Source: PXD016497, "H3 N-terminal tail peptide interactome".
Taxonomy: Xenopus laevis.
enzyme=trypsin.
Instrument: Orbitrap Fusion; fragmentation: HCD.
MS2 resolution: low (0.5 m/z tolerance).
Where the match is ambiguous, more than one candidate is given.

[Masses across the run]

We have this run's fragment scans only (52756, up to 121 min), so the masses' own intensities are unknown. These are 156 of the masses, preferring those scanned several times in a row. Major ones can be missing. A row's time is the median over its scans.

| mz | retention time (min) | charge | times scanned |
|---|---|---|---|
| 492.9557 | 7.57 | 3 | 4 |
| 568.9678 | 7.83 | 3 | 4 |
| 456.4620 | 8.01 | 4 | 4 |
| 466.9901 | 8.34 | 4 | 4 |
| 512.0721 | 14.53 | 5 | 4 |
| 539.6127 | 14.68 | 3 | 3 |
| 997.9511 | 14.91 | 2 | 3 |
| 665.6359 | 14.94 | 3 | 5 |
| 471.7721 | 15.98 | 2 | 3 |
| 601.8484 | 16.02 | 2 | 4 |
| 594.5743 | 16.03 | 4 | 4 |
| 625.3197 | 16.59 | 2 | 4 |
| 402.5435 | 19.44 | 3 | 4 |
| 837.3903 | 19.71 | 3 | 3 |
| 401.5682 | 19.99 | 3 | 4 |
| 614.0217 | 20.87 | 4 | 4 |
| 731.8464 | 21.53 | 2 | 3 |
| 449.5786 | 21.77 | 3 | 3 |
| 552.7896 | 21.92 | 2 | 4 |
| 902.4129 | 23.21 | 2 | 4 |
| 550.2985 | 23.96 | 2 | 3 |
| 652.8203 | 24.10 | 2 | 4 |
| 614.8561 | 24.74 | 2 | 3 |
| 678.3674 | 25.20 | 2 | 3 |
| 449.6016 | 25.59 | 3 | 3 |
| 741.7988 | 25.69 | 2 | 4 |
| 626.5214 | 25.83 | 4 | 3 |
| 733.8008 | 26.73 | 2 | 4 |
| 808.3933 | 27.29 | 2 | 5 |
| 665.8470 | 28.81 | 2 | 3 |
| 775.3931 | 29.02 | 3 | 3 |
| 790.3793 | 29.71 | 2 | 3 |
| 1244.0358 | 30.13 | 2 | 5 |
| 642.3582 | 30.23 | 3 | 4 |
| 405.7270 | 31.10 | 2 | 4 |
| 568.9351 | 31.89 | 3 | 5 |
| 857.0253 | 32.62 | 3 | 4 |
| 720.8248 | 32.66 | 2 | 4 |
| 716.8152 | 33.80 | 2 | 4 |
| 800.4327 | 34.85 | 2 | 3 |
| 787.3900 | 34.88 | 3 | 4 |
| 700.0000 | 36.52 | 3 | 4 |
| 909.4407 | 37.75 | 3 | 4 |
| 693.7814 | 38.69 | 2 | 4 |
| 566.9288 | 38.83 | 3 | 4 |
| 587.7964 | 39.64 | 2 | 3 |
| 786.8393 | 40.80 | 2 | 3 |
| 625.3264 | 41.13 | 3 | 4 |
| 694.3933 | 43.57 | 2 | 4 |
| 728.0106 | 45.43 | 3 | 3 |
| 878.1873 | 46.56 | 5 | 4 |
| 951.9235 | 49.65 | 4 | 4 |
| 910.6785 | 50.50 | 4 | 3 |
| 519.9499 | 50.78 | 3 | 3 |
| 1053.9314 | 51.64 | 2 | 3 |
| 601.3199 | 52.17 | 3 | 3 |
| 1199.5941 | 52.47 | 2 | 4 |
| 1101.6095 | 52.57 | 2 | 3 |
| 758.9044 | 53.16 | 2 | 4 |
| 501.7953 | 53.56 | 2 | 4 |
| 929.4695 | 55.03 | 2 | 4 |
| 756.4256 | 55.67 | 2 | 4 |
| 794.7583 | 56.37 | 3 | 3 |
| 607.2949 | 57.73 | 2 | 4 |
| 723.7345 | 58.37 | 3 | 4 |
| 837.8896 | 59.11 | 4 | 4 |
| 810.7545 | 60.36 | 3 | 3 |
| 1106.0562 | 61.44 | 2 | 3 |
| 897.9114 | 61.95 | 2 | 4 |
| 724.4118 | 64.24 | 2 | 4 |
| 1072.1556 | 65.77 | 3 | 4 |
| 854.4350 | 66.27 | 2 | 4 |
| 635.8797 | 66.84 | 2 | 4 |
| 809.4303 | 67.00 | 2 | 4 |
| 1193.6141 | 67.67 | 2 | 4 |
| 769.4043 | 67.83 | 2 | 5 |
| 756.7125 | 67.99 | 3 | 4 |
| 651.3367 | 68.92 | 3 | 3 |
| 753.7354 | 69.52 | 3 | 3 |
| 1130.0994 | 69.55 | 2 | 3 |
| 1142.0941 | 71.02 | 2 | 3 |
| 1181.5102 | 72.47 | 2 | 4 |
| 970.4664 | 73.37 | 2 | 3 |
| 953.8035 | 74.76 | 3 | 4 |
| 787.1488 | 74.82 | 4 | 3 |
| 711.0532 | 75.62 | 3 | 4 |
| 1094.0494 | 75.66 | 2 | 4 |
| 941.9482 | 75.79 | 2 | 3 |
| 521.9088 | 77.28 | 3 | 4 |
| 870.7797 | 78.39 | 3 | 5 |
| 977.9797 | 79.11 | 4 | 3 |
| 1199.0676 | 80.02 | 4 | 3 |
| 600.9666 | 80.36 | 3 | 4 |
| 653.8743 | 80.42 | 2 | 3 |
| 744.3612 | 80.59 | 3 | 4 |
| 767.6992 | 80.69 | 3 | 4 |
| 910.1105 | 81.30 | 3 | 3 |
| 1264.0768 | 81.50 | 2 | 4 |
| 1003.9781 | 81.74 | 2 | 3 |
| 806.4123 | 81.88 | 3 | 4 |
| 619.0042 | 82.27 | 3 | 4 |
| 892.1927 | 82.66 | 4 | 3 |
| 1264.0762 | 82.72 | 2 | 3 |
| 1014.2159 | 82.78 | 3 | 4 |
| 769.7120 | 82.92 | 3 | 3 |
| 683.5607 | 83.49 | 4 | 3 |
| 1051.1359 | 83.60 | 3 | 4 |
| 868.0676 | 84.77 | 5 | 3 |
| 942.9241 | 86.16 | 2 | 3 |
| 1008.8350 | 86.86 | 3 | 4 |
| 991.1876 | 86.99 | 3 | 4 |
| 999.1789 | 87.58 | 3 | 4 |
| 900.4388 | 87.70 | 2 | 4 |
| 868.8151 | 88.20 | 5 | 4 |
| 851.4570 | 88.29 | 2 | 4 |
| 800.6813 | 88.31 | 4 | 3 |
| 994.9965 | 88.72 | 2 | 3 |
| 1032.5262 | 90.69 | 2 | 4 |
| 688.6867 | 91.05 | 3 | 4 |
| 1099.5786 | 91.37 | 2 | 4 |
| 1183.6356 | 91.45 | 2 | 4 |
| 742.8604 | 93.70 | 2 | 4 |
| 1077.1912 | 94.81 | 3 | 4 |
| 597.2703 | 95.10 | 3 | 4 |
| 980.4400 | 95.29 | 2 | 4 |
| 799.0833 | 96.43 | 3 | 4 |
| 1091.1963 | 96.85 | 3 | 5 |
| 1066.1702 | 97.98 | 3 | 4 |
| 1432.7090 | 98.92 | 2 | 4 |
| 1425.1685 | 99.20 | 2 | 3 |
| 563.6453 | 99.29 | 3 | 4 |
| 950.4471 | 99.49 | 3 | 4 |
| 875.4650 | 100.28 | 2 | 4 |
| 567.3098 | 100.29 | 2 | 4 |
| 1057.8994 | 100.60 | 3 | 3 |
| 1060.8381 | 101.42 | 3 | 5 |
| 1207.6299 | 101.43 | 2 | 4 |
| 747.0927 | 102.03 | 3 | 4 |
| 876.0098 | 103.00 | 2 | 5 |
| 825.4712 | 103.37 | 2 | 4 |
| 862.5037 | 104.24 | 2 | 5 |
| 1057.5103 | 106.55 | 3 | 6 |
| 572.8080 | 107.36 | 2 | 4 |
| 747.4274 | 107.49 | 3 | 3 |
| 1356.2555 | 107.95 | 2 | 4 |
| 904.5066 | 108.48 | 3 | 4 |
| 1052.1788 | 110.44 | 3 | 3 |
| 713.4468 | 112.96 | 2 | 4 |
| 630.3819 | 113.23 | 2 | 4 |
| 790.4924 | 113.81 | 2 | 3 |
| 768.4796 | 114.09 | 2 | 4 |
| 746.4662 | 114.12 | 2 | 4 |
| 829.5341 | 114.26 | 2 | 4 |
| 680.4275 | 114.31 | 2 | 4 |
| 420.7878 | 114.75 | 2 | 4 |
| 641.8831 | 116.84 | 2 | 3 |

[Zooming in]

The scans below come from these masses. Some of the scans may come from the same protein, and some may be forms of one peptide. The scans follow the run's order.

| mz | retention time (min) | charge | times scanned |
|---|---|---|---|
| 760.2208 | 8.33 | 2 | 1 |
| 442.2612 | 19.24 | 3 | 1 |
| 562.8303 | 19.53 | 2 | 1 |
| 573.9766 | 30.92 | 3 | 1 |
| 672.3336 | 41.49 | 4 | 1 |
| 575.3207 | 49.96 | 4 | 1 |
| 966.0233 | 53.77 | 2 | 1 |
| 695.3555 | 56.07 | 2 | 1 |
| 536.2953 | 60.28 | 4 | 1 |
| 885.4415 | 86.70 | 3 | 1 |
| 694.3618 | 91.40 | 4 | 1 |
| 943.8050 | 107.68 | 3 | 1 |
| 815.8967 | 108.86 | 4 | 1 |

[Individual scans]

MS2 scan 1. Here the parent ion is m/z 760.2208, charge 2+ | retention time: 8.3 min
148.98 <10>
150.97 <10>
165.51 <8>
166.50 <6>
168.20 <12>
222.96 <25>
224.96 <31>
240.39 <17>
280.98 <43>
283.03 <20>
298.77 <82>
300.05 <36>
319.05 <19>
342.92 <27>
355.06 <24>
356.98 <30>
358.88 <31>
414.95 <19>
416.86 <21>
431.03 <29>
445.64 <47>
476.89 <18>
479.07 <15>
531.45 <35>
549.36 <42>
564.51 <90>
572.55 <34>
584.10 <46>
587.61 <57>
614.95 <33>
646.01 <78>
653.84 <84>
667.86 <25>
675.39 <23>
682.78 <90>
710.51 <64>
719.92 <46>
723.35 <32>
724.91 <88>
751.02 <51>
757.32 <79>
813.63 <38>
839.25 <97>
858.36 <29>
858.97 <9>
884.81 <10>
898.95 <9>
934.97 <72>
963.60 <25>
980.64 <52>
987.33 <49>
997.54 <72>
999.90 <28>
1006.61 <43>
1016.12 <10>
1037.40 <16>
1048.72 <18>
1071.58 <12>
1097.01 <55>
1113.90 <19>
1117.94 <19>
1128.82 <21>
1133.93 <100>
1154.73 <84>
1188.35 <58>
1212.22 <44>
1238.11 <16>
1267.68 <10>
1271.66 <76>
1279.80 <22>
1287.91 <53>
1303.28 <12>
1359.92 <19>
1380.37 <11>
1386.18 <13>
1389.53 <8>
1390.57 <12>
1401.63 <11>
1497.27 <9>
Peak identities: -
Sequence: not identified

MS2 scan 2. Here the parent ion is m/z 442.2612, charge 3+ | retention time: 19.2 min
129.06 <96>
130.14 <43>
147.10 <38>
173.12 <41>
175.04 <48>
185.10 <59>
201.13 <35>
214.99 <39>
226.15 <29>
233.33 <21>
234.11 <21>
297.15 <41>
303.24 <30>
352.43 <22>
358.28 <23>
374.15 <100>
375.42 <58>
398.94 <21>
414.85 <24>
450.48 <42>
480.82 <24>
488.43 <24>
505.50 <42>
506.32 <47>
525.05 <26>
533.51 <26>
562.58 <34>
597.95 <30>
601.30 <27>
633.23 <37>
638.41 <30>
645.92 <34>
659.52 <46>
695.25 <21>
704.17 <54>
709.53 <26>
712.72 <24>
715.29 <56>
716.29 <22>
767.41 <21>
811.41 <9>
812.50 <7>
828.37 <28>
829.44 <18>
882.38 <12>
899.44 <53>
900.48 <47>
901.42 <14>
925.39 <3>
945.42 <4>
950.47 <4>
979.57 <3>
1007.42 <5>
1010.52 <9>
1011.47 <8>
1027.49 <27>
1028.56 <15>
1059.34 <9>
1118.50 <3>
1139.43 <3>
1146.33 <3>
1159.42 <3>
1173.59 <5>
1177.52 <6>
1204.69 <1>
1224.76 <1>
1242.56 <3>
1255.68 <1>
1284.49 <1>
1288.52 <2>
Peak identities:
mz,ion
374.15,y3
715.29,y6
899.44,y8
175.04,y1
450.48,y8++
173.12,a2
201.13,b2
562.58,y10++
303.24,y2
828.37,y7
601.30,y5
1027.49,y9
414.85,y7++
358.28,y6++
716.29,y6 isotope
829.44,y7 isotope
1028.56,y9 isotope
1010.52,y9-NH3
811.41,y7-NH3
1011.47,y9-NH3 isotope
Sequence: LSPQALNNIAKR (near certain, 99%)
From: LOC100037199 protein (sri.L, A2VDA2)

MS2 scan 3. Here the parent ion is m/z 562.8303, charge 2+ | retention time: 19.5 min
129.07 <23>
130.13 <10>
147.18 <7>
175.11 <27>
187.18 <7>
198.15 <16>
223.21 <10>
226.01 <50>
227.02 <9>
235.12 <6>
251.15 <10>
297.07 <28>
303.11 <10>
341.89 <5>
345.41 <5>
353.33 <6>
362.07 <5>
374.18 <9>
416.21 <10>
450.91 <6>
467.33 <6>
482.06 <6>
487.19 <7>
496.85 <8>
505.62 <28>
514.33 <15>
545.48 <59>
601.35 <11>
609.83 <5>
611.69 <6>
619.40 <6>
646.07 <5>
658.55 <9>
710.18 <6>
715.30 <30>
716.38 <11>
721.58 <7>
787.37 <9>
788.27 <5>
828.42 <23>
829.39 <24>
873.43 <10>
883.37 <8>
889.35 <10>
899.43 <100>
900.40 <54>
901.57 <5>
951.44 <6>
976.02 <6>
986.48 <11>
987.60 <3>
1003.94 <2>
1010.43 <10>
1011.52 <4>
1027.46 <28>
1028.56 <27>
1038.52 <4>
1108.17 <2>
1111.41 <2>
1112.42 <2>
Against scan 2, this peptide measures about 200.12 Da lighter. The peaks in common include scan 2's y1, y2, y3, y5, y6, y7, y8 and y9.
Peak identities:
mz,ion
899.43,y8
900.40,y8 isotope
226.01,b2
715.30,y6
1027.46,y9
297.07,b3
175.11,y1
828.42,y7
198.15,a2
514.33,y9++
601.35,y5
716.38,y6 isotope
1010.43,y9-NH3
303.11,y2
374.18,y3
487.19,y4
1011.52,y9-NH3 isotope
Sequence: PQALNNIAKR (near certain, 99%)
From: LOC100037199 protein (sri.L, A2VDA2)

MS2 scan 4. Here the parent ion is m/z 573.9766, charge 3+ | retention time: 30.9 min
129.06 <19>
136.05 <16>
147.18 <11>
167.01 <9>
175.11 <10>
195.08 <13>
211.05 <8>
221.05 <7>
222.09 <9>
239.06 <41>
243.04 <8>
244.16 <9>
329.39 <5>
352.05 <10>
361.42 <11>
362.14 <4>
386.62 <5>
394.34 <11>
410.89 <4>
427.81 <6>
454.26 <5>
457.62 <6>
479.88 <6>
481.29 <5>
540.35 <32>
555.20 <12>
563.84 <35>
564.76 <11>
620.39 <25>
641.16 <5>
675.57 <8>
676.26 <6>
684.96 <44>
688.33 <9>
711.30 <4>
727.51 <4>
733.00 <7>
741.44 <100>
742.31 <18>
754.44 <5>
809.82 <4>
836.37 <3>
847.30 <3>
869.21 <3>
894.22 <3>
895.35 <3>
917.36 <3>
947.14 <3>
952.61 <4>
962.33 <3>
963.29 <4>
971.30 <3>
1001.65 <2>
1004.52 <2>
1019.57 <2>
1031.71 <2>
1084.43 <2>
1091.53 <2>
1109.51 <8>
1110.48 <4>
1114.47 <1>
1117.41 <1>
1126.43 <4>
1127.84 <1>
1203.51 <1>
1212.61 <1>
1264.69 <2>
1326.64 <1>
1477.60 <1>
Peak identities:
mz,ion
741.44,y12++
684.96,y11++
239.06,b2
563.84,y9++
540.35,y13+++
620.39,y10++
555.20,y9-NH3++ or y9-H2O++
352.05,b3
175.11,y1
222.09,b2-NH3
211.05,a2
1109.51,y9-NH3
221.05,b2-H2O
481.29,b4
809.82,y13++
1110.48,y9-NH3 isotope
1126.43,y9
Sequence: THLEIPLEENVNRR (near certain, 99%)
From: Coiled-coil domain-containing protein 124-B (ccdc124-b, Q6DD17)

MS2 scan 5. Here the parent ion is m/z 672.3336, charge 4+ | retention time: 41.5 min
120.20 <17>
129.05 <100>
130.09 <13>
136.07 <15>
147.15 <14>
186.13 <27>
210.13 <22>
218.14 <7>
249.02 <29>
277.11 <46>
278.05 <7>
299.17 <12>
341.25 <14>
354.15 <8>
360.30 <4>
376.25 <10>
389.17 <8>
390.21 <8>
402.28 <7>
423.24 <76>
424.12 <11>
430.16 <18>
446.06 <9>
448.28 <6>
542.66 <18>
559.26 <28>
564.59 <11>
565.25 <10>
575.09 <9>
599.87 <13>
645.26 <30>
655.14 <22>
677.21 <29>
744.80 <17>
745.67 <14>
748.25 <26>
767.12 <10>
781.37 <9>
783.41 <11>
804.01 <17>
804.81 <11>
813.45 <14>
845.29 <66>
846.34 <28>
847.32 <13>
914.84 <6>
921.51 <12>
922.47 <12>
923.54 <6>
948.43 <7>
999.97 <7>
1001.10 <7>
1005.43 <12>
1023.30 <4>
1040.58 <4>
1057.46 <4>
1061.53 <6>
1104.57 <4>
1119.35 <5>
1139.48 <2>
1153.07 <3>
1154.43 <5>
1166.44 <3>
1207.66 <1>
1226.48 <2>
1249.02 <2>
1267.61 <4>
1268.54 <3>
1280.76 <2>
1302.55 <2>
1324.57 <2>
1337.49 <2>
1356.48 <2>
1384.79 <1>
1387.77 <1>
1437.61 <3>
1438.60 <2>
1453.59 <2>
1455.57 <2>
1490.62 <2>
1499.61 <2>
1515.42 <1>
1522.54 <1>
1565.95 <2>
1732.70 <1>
Peak identities:
mz,ion
129.05,y1-H2O
423.24,y9++
845.29,y9
277.11,b2
677.21,y7
249.02,a2
846.34,y9 isotope
748.25,y8
430.16,b4-NH3
542.66,y18+++
744.80,y17++
813.45,y18++
147.15,y1
599.87,b10++
1005.43,b20++
921.51,b18++
376.25,y4
575.09,b5
390.21,b3
218.14,y2
948.43,b8
999.97,y21++
1061.53,b9
1302.55,y15
Sequence: FELGKLMELHGEGGGTGKPAGDETGAK (near certain, 99%)
From: Small ribosomal subunit protein eS1A (rps3a-a, Q801S3)

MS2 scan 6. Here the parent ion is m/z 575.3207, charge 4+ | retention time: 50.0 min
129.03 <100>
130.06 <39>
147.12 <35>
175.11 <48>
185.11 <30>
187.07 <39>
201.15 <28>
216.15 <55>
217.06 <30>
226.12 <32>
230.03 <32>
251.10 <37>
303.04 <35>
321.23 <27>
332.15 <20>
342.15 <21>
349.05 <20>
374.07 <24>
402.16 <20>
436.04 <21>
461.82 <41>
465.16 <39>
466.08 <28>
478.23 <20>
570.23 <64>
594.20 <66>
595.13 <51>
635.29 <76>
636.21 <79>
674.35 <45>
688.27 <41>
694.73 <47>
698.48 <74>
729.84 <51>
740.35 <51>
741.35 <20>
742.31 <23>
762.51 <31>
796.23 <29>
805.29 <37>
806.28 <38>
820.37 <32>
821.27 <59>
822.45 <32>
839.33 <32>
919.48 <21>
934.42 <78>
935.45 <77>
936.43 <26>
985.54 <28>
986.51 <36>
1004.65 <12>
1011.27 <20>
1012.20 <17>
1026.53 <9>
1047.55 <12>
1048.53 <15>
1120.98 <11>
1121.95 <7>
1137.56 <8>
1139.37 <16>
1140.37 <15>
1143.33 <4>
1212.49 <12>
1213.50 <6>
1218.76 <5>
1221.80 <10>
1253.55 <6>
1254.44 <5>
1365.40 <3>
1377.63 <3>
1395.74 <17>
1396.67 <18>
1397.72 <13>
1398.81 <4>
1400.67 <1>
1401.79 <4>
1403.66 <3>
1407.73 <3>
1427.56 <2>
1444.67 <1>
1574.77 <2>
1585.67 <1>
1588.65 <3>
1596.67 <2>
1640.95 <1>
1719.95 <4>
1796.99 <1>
Peak identities:
mz,ion
934.42,y7
698.48,y12++
821.27,y6
175.11,y1
674.35,y5
303.04,y2
822.45,y6 isotope
762.51,y13++
985.54,y17++
201.15,b2
1396.67,y12 isotope
1395.74,y12
1047.55,y8
1719.95,b16-H2O
1377.63,y12-H2O
Sequence: ISQGEFLKPGGHILFLEEKR (near certain, 99%)
From: GB1/RHD3-type G domain-containing protein (Q6DCG7)

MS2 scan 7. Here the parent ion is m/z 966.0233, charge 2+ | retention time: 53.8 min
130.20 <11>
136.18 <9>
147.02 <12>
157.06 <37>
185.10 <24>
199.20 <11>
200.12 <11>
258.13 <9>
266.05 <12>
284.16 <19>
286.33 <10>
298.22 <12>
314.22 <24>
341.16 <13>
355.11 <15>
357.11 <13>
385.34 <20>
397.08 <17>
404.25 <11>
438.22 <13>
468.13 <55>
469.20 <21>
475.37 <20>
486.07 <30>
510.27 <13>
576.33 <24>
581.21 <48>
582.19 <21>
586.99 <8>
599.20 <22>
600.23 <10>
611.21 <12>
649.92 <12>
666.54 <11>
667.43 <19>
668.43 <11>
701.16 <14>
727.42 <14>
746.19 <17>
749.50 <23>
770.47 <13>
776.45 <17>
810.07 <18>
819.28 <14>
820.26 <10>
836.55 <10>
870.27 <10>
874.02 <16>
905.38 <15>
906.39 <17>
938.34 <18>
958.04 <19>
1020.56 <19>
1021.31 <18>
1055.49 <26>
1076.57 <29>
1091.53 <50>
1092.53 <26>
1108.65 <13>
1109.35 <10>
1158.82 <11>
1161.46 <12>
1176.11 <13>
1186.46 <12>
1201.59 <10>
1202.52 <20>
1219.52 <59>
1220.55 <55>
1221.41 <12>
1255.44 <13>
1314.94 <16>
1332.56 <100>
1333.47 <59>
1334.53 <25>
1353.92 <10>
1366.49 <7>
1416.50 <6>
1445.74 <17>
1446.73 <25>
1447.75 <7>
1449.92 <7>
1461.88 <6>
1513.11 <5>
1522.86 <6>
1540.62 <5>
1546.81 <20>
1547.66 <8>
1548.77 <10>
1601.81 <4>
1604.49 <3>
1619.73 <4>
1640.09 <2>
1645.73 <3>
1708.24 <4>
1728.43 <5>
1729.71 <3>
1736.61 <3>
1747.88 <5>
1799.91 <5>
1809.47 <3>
Peak identities:
mz,ion
1332.56,y12
1333.47,y12 isotope
1219.52,y11
1220.55,y11 isotope
468.13,b5-H2O
1091.53,y10
581.21,b6-H2O
157.06,a2
486.07,b5
1092.53,y10 isotope
314.22,b3
576.33,y5
185.10,b2
599.20,b6
469.20,b5-H2O isotope
582.19,b6-H2O isotope
1202.52,y11-NH3
1546.81,y14
385.34,b4
475.37,y4
1020.56,y9
1445.74,y13
776.45,y7
874.02,y16++
905.38,y8
357.11,a4
147.02,y1
404.25,y3
286.33,a3
600.23,b6 isotope
1201.59,y11-H2O
258.13,y2-H2O
1547.66,y14 isotope
1729.71,y16-NH3
Sequence: AIEATILQADESLTAKEK (near certain, 99%)
From: GB1/RHD3-type G domain-containing protein (Q6DCG7)

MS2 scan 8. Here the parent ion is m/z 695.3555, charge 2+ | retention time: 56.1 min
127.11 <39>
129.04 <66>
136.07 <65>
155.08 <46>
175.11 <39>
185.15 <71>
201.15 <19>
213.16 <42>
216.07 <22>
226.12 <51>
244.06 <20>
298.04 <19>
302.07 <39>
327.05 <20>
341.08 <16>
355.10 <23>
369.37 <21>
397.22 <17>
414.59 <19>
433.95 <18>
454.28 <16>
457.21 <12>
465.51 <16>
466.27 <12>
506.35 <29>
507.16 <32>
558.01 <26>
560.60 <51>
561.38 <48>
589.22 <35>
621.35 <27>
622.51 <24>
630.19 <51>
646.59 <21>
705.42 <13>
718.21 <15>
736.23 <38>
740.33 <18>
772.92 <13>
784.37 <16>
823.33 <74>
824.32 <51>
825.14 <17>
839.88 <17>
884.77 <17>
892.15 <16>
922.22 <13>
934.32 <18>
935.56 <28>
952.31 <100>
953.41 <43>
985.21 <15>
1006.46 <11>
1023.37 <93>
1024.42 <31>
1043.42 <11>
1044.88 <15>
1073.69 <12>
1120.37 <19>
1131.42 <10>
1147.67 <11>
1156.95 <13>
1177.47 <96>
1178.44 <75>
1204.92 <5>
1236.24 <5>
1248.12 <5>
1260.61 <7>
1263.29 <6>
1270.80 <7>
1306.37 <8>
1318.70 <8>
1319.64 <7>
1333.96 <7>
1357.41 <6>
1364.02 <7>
Peak identities:
mz,ion
952.31,y8
1177.47,y11
1023.37,y9
1178.44,y11 isotope
823.33,y7
185.15,a2
560.60,y10++
953.41,y8 isotope
213.16,b2
175.11,y1
736.23,y6
589.22,y11++
1024.42,y9 isotope
506.35,y4
621.35,y5
1120.37,y10
934.32,y8-H2O
341.08,y3-H2O
718.21,y6-H2O
1006.46,y9-NH3
Sequence: VLGPAESDDFLAR (near certain, 99%)
From: UBR-type domain-containing protein (XELAEV_18037980mg, A0A974HB40)

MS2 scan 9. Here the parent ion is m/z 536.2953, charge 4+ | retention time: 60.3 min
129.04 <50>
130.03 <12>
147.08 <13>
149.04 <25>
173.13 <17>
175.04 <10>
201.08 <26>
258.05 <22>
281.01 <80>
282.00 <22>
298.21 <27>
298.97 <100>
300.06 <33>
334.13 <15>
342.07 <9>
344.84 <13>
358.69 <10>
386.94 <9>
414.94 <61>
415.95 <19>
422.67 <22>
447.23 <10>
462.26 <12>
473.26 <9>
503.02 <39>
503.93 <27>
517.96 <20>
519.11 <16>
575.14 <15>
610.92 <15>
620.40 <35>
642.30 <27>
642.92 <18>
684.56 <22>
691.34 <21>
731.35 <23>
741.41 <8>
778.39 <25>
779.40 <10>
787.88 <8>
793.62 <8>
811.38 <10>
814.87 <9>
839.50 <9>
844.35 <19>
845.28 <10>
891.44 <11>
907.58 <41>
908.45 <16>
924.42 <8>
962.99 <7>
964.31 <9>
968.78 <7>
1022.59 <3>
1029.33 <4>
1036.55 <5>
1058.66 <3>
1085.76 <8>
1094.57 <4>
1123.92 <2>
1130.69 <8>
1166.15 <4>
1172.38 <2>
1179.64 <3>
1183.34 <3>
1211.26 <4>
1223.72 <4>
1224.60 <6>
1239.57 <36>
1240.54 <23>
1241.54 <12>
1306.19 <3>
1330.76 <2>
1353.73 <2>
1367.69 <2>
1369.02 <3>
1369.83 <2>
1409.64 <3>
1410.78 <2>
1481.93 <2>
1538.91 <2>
Compared with scan 6, this peptide measures about 156.10 Da lighter. Recurring here: that scan's b2. Shifted by that mass, divided by the ion's charge: that scan's y2 to 147.08 (y1 here), y7 to 778.39 (y6 here), y8 to 891.44 (y7 here), y12 to 1239.57 (y11 here), y12++ to 620.40 (y11++ here).
Peak identities:
mz,ion
129.04,y1-H2O
907.58,y16++
1239.57,y11
620.40,y11++
201.08,b2
778.39,y6
1240.54,y11 isotope
684.56,y12++
258.05,y2-H2O or b5++
173.13,a2
147.08,y1
891.44,y7
779.40,y6 isotope
814.87,y14++
741.41,y13++
1085.76,y9
1367.69,y12
Sequence: ISQGEFLKPGGHILFLEEK (near certain, 99%)
From: GB1/RHD3-type G domain-containing protein (Q6DCG7)

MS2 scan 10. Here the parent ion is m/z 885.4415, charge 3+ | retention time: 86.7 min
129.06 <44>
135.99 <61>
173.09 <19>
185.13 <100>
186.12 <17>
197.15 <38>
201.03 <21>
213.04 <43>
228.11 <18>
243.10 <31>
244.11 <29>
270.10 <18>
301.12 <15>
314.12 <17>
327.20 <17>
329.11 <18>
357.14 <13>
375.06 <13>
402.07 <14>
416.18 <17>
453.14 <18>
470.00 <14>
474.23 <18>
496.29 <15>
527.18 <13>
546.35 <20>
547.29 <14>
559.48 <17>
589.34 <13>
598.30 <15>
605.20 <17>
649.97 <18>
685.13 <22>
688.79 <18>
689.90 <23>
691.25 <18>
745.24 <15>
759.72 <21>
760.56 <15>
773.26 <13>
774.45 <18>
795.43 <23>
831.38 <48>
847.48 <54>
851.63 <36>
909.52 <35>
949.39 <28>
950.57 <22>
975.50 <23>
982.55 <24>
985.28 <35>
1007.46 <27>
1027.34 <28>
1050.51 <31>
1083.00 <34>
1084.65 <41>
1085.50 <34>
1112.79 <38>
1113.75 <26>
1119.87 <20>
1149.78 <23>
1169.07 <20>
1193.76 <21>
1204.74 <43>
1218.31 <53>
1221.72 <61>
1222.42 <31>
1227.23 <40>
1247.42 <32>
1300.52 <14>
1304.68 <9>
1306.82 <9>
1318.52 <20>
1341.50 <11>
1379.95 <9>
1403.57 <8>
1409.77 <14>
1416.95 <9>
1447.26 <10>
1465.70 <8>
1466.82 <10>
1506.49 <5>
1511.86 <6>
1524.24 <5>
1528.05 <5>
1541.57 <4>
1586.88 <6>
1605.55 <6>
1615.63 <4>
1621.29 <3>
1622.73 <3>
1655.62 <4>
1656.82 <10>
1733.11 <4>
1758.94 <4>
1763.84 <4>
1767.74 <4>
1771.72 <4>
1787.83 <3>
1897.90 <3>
Peak identities:
mz,ion
185.13,a2
1221.72,y23++
135.99,imm. Y
831.38,y7
129.06,y1-H2O
213.04,b2
1084.65,y10
985.28,y18++
1085.50,y10 isotope
1247.42,y11
1027.34,y9
949.39,y17++
1149.78,y21++
1318.52,y12
329.11,a4
270.10,b3
605.20,y5
416.18,y7++ or a5
357.14,b4
1465.70,y13
1655.62,y15
1767.74,y16-NH3
1897.90,y17
Sequence: LVGSSLEALESCFAYGPVPEKENSK (near certain, 98%)
From: UBR-type domain-containing protein (XELAEV_18037980mg, A0A974HB40)

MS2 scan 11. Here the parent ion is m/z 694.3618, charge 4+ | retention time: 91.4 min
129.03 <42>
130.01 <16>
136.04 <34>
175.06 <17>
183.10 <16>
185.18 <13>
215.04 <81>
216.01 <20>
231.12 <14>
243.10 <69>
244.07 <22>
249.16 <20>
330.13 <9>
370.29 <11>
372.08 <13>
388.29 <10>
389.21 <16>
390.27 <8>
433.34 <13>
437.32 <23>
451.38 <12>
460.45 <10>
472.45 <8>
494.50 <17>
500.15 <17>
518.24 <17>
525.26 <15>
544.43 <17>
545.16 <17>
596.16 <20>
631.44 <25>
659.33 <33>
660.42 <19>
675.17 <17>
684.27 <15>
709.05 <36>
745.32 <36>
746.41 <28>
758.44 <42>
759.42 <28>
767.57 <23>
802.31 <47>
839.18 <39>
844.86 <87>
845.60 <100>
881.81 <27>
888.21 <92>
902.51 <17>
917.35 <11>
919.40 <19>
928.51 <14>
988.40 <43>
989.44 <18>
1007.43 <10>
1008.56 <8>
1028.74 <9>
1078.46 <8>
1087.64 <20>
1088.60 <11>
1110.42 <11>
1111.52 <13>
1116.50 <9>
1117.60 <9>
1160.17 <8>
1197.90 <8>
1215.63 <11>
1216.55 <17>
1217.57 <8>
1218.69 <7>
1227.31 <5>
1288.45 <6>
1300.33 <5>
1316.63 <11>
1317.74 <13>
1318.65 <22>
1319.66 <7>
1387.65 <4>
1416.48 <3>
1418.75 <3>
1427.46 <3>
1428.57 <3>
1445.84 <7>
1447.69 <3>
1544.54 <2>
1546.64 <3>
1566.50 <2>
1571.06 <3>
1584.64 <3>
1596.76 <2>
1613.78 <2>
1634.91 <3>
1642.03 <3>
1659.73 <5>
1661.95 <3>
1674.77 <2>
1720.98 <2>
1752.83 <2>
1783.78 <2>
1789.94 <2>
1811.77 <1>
Peak identities:
mz,ion
888.21,y22+++
844.86,b14++ or y21+++
215.04,a2
243.10,b2
988.40,y8
758.44,y19+++
745.32,y6
709.05,y12++
659.33,y11++
631.44,y5
437.32,y7++
1087.64,y9
989.44,y8 isotope
544.43,y9++
1216.55,y10
518.24,y4
500.15,y4-H2O
175.06,y1
389.21,y3
1317.74,y11
372.08,b3
1088.60,y9 isotope
1217.57,y10 isotope
Sequence: LEEMVTRLEQEVTEVDKNIETLR (near certain, 99%)
From: MGC81040 protein (MGC81040, Q6NUD5)

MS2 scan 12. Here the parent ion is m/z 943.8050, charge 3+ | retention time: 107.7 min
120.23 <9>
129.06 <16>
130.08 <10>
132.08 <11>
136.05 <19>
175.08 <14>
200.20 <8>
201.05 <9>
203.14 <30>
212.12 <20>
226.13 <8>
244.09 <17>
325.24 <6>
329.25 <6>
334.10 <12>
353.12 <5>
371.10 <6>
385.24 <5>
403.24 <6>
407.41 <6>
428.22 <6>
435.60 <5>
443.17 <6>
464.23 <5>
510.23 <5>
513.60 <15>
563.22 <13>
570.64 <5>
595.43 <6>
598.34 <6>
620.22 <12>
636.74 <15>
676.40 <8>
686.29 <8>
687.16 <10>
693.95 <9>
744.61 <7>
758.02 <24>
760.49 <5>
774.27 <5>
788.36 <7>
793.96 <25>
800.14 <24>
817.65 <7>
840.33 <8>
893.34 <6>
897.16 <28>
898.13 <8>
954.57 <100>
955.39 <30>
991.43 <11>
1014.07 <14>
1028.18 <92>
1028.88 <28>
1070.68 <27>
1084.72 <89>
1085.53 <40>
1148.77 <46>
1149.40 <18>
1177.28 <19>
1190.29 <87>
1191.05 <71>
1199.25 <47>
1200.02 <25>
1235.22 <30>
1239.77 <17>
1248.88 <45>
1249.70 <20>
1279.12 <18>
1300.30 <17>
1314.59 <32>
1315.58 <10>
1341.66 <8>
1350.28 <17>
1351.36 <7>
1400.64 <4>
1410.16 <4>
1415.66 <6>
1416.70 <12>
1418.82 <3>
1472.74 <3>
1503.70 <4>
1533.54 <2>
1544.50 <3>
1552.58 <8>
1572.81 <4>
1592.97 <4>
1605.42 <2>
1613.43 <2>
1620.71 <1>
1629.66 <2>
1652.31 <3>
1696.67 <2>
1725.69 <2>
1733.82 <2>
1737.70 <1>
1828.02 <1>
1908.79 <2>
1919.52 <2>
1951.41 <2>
Peak identities:
mz,ion
954.57,b16++
1028.18,b17++
1084.72,b18++
1190.29,b20-H2O++
1199.25,b20++
1148.77,b19++
1248.88,b21++
1314.59,b22++
203.14,y2
897.16,b15++
758.02,b13++
800.14,b20+++
136.05,imm. Y
1239.77,b11 or b21-H2O++
129.06,a1
513.60,b9++
636.74,b16+++
563.22,b10++
620.22,b11++
334.10,y3
132.08,y1
120.23,imm. F
693.95,b12++
428.22,b3
464.23,b8++
1572.81,y13-H2O
Sequence: RRDVSQQGVVNFQYDDFIQTVMAI (near certain, 99%)
From: LOC100037199 protein (sri.L, A2VDA2)

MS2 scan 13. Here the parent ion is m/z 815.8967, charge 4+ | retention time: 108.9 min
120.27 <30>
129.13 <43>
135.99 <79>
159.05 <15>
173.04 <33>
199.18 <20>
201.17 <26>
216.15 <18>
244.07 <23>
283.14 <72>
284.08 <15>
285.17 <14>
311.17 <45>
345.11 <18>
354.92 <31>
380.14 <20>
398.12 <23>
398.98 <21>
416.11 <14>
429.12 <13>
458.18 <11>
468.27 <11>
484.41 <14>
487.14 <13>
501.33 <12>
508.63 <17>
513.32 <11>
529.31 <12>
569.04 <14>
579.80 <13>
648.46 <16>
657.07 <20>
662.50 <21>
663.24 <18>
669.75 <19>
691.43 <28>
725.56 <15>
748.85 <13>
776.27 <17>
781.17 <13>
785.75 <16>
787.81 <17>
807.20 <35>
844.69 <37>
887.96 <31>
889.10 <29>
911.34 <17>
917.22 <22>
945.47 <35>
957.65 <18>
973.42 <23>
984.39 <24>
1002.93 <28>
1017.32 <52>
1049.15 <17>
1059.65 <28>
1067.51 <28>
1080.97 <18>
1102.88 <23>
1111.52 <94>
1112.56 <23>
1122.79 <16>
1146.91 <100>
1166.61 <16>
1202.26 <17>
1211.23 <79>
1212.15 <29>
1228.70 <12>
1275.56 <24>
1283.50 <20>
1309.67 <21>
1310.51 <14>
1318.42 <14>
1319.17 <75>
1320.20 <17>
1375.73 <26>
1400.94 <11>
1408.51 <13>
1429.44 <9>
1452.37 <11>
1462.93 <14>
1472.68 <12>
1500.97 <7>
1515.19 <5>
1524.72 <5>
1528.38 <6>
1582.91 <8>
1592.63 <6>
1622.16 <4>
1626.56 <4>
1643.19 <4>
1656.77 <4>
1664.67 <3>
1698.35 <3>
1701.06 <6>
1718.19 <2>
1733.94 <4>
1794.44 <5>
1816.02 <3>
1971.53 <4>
Peak identities:
mz,ion
1146.91,y20++
1111.52,y19++
1211.23,y21++
135.99,imm. Y
283.14,a2
311.17,b2
945.47,y16++
887.96,y15++
1002.93,y17++ or b17++
1067.51,y18++
1275.56,y22++
398.12,b3
244.07,y2-H2O
917.22,y24+++
1309.67,y23-H2O++
380.14,b3-H2O
1202.26,y21-H2O++
1318.42,y23++
1524.72,y13
Sequence: FYSILSQEASEDDLHRLDSTVCEVLFSR at M+1 (near certain, 98%)
From: UBR-type domain-containing protein (XELAEV_18037980mg, A0A974HB40)

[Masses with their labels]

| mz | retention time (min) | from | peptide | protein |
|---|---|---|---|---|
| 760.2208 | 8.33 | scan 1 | no label | - |
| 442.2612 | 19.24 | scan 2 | LSPQALNNIAKR | sri.L |
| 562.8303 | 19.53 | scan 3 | PQALNNIAKR | sri.L |
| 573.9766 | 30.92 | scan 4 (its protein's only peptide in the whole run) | THLEIPLEENVNRR | ccdc124-b (rests on one peptide) |
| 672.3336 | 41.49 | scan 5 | FELGKLMELHGEGGGTGKPAGDETGAK | rps3a-a |
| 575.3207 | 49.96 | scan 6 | ISQGEFLKPGGHILFLEEKR | GB1/RHD3-type G domain-containing protein (Q6DCG7) |
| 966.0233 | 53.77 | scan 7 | AIEATILQADESLTAKEK | GB1/RHD3-type G domain-containing protein (Q6DCG7) |
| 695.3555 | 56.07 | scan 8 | VLGPAESDDFLAR | UBR-type domain-containing protein (A0A974HB40) |
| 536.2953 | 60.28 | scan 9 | ISQGEFLKPGGHILFLEEK | GB1/RHD3-type G domain-containing protein (Q6DCG7) |
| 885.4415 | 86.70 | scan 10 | LVGSSLEALESCFAYGPVPEKENSK | UBR-type domain-containing protein (A0A974HB40) |
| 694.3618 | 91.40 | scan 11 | LEEMVTRLEQEVTEVDKNIETLR | MGC81040 protein (Q6NUD5) |
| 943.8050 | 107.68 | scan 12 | RRDVSQQGVVNFQYDDFIQTVMAI | sri.L |
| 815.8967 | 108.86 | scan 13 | FYSILSQEASEDDLHRLDSTVCEVLFSR at M+1 | UBR-type domain-containing protein (A0A974HB40) |

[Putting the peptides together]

- Scans 2, 3 and 12: 3 peptides of LOC100037199 protein (sri.L, A2VDA2). These scans cover residues 134-145 and 173-196 of its 196 residues.
- Scans 6, 7 and 9: 3 peptides of GB1/RHD3-type G domain-containing protein (Q6DCG7). These scans cover residues 422-441 and 470-487 of its 587 residues.
- Scans 8, 10 and 13: 3 peptides of UBR-type domain-containing protein (XELAEV_18037980mg, A0A974HB40). These scans cover residues 990-1017, 1391-1403 and 2530-2554 of its 5225 residues.